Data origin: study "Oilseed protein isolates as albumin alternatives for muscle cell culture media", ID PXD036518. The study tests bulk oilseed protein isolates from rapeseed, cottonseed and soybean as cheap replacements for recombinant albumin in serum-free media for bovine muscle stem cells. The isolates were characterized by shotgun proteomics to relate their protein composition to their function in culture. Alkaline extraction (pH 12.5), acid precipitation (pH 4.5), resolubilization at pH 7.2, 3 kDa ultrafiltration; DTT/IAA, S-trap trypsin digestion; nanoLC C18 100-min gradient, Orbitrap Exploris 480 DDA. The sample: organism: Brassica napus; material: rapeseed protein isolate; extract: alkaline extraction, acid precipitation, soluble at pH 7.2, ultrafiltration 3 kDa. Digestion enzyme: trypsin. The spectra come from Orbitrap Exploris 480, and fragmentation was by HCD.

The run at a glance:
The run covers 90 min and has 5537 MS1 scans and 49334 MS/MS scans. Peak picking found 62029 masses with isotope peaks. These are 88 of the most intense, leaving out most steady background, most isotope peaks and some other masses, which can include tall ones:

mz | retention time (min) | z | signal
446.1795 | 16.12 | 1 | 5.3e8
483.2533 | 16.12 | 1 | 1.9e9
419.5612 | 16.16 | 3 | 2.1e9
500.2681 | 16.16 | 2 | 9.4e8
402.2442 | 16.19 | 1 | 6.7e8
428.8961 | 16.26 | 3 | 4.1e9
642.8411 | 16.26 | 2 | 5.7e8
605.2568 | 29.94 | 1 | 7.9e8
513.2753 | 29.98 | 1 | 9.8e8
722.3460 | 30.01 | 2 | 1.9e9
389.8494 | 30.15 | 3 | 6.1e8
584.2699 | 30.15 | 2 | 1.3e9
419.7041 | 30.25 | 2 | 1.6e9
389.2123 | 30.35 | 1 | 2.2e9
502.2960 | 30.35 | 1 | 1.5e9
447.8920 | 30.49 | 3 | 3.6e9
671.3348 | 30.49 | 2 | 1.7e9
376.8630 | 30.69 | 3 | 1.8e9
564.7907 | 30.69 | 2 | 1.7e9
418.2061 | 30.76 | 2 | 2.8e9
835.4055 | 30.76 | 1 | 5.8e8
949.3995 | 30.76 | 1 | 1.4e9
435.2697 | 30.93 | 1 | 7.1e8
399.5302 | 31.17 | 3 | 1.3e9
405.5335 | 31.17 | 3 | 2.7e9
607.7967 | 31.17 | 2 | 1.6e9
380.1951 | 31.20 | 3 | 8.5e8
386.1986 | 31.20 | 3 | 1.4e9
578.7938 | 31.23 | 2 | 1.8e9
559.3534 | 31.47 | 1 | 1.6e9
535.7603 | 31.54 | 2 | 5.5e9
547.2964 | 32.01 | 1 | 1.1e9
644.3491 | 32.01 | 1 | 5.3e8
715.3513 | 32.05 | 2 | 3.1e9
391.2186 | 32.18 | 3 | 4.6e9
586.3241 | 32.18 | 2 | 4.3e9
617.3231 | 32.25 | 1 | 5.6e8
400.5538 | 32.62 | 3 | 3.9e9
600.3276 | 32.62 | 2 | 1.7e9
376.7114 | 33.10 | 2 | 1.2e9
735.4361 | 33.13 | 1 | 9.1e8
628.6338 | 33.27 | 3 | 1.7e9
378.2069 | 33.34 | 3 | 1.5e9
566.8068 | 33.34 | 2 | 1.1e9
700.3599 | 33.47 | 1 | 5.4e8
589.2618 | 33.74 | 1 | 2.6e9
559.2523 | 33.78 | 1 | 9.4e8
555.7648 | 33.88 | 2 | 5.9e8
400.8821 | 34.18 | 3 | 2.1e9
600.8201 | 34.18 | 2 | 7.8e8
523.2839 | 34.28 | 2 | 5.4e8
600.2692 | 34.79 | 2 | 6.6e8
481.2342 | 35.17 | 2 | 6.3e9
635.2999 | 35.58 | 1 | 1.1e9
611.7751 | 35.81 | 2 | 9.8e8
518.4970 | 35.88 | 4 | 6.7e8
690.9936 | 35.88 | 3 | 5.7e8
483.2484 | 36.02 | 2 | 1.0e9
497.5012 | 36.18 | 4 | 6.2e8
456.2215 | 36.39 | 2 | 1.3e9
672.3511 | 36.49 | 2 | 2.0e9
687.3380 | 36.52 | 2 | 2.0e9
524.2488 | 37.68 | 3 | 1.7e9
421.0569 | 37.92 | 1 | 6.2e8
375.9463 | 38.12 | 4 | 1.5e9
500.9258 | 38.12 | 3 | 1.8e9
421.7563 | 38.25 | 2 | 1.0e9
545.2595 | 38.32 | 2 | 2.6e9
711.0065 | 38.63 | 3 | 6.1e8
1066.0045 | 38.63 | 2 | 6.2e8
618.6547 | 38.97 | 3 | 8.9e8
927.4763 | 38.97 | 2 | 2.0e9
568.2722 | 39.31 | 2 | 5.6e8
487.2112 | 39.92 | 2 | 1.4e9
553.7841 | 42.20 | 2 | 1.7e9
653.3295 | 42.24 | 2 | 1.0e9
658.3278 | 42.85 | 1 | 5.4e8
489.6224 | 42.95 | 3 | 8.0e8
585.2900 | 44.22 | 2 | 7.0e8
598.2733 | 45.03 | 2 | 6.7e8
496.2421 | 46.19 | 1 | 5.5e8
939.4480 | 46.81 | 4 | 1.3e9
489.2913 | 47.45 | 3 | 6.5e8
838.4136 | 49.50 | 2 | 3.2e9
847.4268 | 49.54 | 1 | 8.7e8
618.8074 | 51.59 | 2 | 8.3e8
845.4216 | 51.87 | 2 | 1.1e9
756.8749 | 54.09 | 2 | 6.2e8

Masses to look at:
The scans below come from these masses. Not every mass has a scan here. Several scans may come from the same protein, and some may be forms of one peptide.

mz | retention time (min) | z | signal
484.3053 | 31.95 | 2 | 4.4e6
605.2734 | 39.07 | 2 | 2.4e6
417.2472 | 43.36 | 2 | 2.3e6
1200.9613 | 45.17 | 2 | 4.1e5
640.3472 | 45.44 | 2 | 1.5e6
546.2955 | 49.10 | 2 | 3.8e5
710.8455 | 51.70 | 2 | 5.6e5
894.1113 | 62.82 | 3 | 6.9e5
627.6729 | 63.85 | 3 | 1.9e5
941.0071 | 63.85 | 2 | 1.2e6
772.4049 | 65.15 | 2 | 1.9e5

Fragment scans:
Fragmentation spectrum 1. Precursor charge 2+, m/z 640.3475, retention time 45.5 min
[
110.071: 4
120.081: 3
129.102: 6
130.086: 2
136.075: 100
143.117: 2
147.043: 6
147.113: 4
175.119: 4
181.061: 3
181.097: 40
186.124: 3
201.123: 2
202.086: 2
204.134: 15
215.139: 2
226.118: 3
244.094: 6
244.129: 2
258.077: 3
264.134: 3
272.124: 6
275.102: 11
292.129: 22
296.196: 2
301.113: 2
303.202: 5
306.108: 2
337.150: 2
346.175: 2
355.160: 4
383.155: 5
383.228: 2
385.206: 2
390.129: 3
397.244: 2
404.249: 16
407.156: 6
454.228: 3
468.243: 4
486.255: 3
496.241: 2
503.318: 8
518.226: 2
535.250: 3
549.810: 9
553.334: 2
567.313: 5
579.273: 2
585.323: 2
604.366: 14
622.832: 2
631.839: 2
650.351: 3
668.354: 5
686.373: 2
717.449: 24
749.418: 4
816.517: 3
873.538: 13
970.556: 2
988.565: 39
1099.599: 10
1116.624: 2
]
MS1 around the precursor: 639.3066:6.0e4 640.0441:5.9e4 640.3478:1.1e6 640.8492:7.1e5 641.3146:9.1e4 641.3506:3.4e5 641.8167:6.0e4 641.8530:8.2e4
Candidate peptides:
  YQDGVLTVTVGK | 99%
From: hypothetical protein (DARMORV10_C03P91930.1, A0A816IN42)
Peak annotations: y1 147.113, y2 204.134, y3 303.202, y4 404.249, y5 503.318, y6 604.366, y7 717.449, y8 816.517, y9 873.538, y10 988.565, y11 1116.624, b2 292.129, b3 407.156, y1-18 129.102, y1-17 130.086, y2-18 186.124, y10-18 970.556, y11-17 1099.599, y11-18(2+) 549.810, b2-17 275.102, b3-17 390.129, a2 264.134, parent-17(2+) 631.839, internal TV 201.123, internal LT 215.139, internal QD 244.094, internal DGV 272.124, internal QDG 301.113, internal DGVL 385.206, imm. Y 136.075

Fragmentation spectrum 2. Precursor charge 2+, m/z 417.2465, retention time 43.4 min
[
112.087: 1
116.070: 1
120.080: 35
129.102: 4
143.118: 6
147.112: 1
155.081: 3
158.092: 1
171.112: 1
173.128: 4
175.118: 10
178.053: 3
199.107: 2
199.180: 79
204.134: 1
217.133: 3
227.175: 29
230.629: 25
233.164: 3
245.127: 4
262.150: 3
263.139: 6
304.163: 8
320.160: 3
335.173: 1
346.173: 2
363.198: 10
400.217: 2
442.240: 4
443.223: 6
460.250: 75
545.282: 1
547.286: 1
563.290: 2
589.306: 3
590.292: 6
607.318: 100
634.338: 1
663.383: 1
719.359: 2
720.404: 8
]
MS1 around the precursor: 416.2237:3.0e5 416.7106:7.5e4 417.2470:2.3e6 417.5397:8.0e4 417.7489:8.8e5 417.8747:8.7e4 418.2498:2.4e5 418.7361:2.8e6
Candidate peptides:
  LIFPTSR | 98%
From: hypothetical protein (DARMORV10_C03P91930.1, A0A816IN42)
Peak annotations: y1 175.118, y2 262.150, y3 363.198, y4 460.250, y4(2+) 230.629, y5 607.318, y5(2+) 304.163, y6 720.404, b2 227.175, y1-17 158.092, y2-17 245.127, y3-17 346.173, y4-18 442.240, y4-17 443.223, y5-18 589.306, y5-17 590.292, a2 199.180, internal PT-28 171.112, internal PT 199.107, imm. R-17 112.087, imm. F 120.080

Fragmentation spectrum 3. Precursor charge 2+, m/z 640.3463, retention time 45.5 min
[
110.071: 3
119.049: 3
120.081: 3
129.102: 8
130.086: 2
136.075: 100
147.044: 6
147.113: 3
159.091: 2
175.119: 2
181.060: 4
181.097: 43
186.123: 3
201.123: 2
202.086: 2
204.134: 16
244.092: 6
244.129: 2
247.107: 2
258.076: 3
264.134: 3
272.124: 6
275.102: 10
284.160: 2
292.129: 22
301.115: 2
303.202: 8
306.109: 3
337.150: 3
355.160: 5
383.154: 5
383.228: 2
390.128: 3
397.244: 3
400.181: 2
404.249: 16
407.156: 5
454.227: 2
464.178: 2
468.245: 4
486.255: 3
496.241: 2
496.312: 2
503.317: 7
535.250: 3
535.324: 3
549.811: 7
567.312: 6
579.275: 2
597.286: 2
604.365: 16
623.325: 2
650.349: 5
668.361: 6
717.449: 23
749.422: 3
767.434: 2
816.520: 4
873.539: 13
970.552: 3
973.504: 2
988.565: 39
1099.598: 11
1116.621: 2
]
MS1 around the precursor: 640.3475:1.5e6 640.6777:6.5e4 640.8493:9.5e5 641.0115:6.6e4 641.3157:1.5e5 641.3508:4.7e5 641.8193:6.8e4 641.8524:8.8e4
Same precursor as scan 1 and at about the same time. The peaks in common include scan 1's y4, y5, y6, y7, y8, y9, y10 and y11.
Candidate peptides:
  YQDGVLTVTVGK | 99%
From: hypothetical protein (DARMORV10_C03P91930.1, A0A816IN42)
Peak annotations: y1 147.113, y2 204.134, y3 303.202, y4 404.249, y5 503.317, y6 604.365, y7 717.449, y8 816.520, y9 873.539, y10 988.565, y11 1116.621, b2 292.129, b3 407.156, b4 464.178, y1-18 129.102, y1-17 130.086, y2-18 186.123, y10-18 970.552, y11-17 1099.598, y11-18(2+) 549.811, b2-17 275.102, b3-17 390.128, a2 264.134, internal TV 201.123, internal QD 244.092, internal DGV 272.124, internal QDG 301.115, internal QDGV 400.181, imm. Y 136.075

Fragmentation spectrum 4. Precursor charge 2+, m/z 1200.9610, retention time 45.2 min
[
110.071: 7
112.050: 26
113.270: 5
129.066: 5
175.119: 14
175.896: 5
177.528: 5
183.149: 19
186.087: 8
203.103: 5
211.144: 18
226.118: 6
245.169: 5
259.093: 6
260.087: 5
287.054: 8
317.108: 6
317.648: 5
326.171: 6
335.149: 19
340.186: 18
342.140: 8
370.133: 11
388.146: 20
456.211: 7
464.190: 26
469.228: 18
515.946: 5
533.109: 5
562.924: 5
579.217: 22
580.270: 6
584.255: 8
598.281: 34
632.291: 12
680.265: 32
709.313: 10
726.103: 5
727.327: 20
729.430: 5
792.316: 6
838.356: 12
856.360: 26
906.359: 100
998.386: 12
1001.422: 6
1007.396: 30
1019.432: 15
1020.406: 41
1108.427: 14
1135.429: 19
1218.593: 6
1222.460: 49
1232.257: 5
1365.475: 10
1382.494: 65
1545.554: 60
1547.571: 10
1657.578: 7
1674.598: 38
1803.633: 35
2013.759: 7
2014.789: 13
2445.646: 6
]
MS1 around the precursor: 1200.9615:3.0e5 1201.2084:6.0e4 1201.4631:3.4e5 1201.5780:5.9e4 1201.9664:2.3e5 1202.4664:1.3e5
Candidate peptides:
  AGGSDPLEEYC(+57.02)SDNPETDEC(+57.02)R | 99%
From: CP12 domain-containing protein (HID58_016669, A0ABQ8DNJ6)
Peak annotations: y1 175.119, y2 335.149, y3 464.190, y4 579.217, y5 680.265, y7 906.359, y8 1020.406, y9 1135.429, y10 1222.460, y11 1382.494, y12 1545.554, y13 1674.598, y14 1803.633, y16 2013.759, y16(2+) 1007.396, y18(2+) 1108.427, b2 129.066, b3 186.087, b5 388.146, b7 598.281, b8 727.327, b9 856.360, b10 1019.432, y11-17 1365.475, y13-17 1657.578, y16-18(2+) 998.386, b5-18 370.133, b7-18 580.270, b8-18 709.313, b9-18 838.356, b10-18 1001.422, internal PL-28 183.149, internal PL 211.144, internal EE 259.093, internal GSD 260.087, internal SDN 317.108, internal DPL 326.171, internal PLE 340.186, internal PLEE 469.228, internal PLEEY 632.291, internal PLEEYC(+57.02) 792.316

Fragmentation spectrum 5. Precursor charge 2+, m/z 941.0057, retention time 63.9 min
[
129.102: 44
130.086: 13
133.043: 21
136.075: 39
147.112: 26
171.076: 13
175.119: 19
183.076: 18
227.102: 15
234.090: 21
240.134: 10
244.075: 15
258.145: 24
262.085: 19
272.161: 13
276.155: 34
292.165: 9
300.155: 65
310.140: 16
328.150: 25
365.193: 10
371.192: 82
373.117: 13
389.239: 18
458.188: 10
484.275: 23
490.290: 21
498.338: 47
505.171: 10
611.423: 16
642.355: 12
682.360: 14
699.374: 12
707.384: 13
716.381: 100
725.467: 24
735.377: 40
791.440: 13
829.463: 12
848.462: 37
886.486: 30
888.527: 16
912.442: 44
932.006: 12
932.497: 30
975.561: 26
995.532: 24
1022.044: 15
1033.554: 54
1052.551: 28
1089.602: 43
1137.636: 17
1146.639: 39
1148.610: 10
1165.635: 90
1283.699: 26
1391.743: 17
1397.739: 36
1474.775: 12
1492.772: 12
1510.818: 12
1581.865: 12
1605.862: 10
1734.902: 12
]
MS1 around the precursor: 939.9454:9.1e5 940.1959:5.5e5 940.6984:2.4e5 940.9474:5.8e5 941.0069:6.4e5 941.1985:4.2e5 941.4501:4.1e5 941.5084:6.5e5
Candidate peptides:
  (+42.01)-SAVAINHLFGLPETIEK | 99%
From: hypothetical protein (DARMORV10_C03P91930.1, A0A816IN42)
Peak annotations: y1 147.112, y2 276.155, y3 389.239, y4 490.290, y6 716.381, y7 829.463, y8 886.486, y9 1033.554, y10 1146.639, y11 1283.699, y11(2+) 642.355, y12 1397.739, y12(2+) 699.374, y13 1510.818, y14 1581.865, y14(2+) 791.440, b3 300.155, b4 371.192, b5 484.275, b7 735.377, b8 848.462, b9 995.532, b10 1052.551, b11 1165.635, b14 1492.772, b15 1605.862, b16 1734.902, y1-18 129.102, y1-17 130.086, y2-18 258.145, b2-18 183.076, b11-17 1148.610, b14-18 1474.775, a3 272.161, a7 707.384, a11 1137.636, parent-18(2+) 932.006, parent-17(2+) 932.497, internal PE 227.102, internal PET-18 310.140, internal PET 328.150, internal INH 365.193

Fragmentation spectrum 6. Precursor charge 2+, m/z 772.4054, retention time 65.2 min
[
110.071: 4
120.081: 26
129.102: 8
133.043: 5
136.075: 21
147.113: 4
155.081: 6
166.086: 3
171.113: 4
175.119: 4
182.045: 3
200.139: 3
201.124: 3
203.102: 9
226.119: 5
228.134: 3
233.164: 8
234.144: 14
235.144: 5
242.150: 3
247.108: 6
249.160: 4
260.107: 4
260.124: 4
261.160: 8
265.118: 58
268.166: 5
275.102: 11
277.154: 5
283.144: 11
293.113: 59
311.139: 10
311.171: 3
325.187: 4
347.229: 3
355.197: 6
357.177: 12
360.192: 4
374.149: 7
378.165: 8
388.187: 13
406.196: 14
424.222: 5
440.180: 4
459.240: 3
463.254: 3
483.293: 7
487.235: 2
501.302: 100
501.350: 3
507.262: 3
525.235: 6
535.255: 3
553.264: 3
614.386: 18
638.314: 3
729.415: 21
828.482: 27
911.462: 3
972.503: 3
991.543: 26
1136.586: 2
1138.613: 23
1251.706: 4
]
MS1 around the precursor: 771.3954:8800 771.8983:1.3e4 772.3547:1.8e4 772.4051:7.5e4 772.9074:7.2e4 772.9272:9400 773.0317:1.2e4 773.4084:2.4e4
Candidate peptides:
  EYIFYVDIPGISK | 99%
From: hypothetical protein (DARMORV10_C03P91930.1, A0A816IN42)
Peak annotations: y1 147.113, y2 234.144, y3 347.229, y5 501.302, y6 614.386, y7 729.415, y8 828.482, y9 991.543, y10 1138.613, y11 1251.706, b2 293.113, b3 406.196, b4 553.264, y1-18 129.102, y5-18 483.293, b2-18 275.102, b3-18 388.187, b4-18 535.255, a2 265.118, internal PG 155.081, internal GI 171.113, internal IS 201.124, internal IF-28 233.164, internal YI-28 249.160, internal IF 261.160, internal IPG 268.166, internal YI 277.154, internal FY-28 283.144, internal FY 311.139, internal PGIS 355.197, internal YVD 378.165, internal YIF 424.222, internal FYVD 525.235, imm. F 120.081, imm. Y 136.075

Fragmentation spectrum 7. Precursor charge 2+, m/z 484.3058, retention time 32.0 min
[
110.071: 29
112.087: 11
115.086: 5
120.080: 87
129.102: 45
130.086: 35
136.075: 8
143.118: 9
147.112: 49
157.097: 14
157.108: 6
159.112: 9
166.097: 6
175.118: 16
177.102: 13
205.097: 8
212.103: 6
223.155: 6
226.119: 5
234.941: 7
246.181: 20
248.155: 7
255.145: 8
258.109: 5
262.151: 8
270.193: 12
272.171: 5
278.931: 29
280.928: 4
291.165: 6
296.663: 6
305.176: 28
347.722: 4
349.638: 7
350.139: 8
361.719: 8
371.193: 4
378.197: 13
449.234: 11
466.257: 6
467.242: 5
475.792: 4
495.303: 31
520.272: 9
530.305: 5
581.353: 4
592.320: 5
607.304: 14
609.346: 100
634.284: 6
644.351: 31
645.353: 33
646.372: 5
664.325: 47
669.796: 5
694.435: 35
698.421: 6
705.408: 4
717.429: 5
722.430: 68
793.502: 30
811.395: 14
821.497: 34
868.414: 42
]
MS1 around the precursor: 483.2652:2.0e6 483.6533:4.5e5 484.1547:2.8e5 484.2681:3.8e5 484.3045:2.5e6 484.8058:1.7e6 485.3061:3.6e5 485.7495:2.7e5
Candidate peptides:
  RLPQNLVK | 98%
From: hypothetical protein (DARMORV10_C03P91930.1, A0A816IN42)
Peak annotations: y1 147.112, y2 246.181, y6 698.421, b2 270.193, b4 495.303, b4(2+) 248.155, b5 609.346, b5(2+) 305.176, b6 722.430, b6(2+) 361.719, b7 821.497, y1-18 129.102, y1-17 130.086, b5-17 592.320, b5-17(2+) 296.663, b6-17 705.408, a5 581.353, a6 694.435, a7 793.502, parent-17(2+) 475.792, imm. R-17 112.087

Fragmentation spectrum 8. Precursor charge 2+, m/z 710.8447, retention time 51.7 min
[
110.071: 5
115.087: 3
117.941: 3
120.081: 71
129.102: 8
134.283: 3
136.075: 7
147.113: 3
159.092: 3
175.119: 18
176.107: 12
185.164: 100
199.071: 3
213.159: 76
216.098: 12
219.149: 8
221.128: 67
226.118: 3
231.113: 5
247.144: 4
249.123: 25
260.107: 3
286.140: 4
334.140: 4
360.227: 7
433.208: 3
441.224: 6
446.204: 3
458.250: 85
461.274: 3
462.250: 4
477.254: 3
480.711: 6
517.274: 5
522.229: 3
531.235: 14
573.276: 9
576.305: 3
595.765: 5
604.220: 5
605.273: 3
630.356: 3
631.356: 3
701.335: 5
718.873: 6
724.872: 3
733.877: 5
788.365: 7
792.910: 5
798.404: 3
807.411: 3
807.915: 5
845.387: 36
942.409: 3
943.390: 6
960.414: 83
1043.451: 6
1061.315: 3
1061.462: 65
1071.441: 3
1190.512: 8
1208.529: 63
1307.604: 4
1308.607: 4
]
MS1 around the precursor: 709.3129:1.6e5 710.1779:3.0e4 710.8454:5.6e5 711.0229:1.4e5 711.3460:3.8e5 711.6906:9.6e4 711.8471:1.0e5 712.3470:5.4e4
Candidate peptides:
  IVFTN(+0.98)GSQDPWR | 99%
From: BnaAnng08440D protein (BnaAnng08440D, A0A078IB48)
Peak annotations: y1 175.119, y3 458.250, y4 573.276, y5 701.335, y6 788.365, y7 845.387, y8 960.414, y8(2+) 480.711, y9 1061.462, y9(2+) 531.235, y10 1208.529, y11 1307.604, b2 213.159, b3 360.227, b4 461.274, b5 576.305, y3-17 441.224, y8-18 942.409, y8-17 943.390, y9-18(2+) 522.229, y10-18 1190.512, y10-18(2+) 595.765, a2 185.164, internal SQ 216.098, internal VF-28 219.149, internal FT-28 221.128, internal FT-18 231.113, internal VF 247.144, internal FT 249.123, imm. F 120.081, imm. W 159.092, y11 isotope 1308.607

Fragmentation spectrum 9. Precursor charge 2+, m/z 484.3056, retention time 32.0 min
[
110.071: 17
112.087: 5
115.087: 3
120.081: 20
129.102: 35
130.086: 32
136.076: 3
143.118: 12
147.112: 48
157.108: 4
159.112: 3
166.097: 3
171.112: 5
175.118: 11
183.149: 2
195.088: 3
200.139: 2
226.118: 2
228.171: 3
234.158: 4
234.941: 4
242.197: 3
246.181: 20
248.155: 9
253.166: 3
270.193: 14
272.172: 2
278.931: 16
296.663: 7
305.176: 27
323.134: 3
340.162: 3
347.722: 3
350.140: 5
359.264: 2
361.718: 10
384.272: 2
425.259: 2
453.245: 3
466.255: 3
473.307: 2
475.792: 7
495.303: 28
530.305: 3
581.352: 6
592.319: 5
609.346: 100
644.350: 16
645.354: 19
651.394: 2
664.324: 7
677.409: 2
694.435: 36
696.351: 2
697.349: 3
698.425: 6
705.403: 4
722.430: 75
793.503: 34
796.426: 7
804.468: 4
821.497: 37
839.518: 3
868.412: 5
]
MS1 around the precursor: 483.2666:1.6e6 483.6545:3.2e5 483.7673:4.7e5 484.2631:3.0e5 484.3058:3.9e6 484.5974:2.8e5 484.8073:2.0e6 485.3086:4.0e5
Same precursor as scan 7 and at about the same time. Shared peaks include scan 7's b5, b5(2+), b6, b6(2+), b7, y1, y2 and y6.
Candidate peptides:
  RLPQNLVK | 99%
From: hypothetical protein (DARMORV10_C03P91930.1, A0A816IN42)
Peak annotations: y1 147.112, y2 246.181, y3 359.264, y4 473.307, y6 698.425, b2 270.193, b4 495.303, b4(2+) 248.155, b5 609.346, b5(2+) 305.176, b6 722.430, b6(2+) 361.718, b7 821.497, y1-18 129.102, y1-17 130.086, y2-18 228.171, b2-17 253.166, b5-17 592.319, b5-17(2+) 296.663, b6-17 705.403, b7-17 804.468, a2 242.197, a5 581.352, a6 694.435, a7 793.503, parent-17(2+) 475.792, internal PQ 226.118, internal PQN 340.162, internal LPQN 453.245, imm. R-17 112.087

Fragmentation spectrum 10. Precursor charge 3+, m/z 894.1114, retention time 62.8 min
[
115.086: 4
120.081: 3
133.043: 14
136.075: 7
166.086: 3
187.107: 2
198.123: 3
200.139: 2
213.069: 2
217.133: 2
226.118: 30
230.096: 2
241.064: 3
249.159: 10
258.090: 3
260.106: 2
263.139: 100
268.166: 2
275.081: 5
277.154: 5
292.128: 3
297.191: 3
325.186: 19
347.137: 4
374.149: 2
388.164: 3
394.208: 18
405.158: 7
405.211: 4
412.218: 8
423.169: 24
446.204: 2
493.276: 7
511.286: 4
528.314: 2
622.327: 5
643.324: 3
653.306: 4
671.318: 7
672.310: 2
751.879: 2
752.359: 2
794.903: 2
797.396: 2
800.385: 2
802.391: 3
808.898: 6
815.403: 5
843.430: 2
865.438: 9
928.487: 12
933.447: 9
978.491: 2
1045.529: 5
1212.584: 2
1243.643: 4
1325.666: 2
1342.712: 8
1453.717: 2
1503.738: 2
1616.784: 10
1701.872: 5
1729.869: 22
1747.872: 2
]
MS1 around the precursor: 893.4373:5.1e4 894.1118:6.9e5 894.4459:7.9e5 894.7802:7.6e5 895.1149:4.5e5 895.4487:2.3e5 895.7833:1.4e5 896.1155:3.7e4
Candidate peptides: no peptide assigned

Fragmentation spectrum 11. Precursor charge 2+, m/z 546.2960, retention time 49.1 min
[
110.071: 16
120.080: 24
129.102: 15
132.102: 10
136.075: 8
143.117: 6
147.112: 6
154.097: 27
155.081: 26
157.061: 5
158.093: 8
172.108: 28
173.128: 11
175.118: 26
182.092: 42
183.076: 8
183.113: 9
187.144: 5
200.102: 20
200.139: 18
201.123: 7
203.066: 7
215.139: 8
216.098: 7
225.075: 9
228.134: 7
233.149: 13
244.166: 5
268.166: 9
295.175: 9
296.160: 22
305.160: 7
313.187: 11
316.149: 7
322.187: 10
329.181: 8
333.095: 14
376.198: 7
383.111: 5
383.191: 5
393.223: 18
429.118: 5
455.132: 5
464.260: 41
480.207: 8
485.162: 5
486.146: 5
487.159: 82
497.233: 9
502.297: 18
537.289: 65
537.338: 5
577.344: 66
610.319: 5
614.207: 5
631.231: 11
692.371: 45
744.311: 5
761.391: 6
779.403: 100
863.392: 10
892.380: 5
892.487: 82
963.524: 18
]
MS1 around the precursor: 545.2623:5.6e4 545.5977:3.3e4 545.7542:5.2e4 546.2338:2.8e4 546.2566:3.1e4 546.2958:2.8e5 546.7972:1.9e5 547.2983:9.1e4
Candidate peptides:
  QALSDLAAFR | 99%
From: BnaAnng08440D protein (BnaAnng08440D, A0A078IB48)
Peak annotations: y1 175.118, y2 322.187, y3 393.223, y4 464.260, y5 577.344, y6 692.371, y7 779.403, y8 892.487, y9 963.524, b2 200.102, b3 313.187, y1-17 158.093, y2-17 305.160, y3-17 376.198, y7-18 761.391, b2-18 182.092, b2-17 183.076, b3-18 295.175, b3-17 296.160, b4-17 383.191, b5-18 497.233, b6-18 610.319, a2 172.108, parent-18(2+) 537.289, internal LS-28 173.128, internal LS-18 183.113, internal LS 201.123, internal SD 203.066, internal LSD 316.149, imm. F 120.080

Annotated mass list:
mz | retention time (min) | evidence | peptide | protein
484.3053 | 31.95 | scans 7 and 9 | RLPQNLVK | hypothetical protein (A0A816IN42)
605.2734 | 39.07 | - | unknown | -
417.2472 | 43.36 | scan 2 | LIFPTSR | hypothetical protein (A0A816IN42)
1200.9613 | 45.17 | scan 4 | AGGSDPLEEYC(+57.02)SDNPETDEC(+57.02)R | CP12 domain-containing protein (A0ABQ8DNJ6)
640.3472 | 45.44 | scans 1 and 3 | YQDGVLTVTVGK | hypothetical protein (A0A816IN42)
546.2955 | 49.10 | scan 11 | QALSDLAAFR | BnaAnng08440D protein (A0A078IB48)
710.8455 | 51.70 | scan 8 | IVFTN(+0.98)GSQDPWR | BnaAnng08440D protein (A0A078IB48)
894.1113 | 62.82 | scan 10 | unknown | -
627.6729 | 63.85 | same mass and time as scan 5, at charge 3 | (+42.01)-SAVAINHLFGLPETIEK | hypothetical protein (A0A816IN42)
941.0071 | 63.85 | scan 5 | (+42.01)-SAVAINHLFGLPETIEK | hypothetical protein (A0A816IN42)
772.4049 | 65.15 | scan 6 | EYIFYVDIPGISK | hypothetical protein (A0A816IN42)

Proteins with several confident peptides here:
- Scans 1, 2, 3, 5, 6, 7 and 9: 5 peptides of hypothetical protein (DARMORV10_C03P91930.1, A0A816IN42). These scans cover residues 25-48, 73-85, 126-133 and 150-161 of its 177 residues.
- Scans 8 and 11: 2 peptides of BnaAnng08440D protein (BnaAnng08440D, A0A078IB48). These scans cover residues 142-151 and 418-429 of its 505 residues.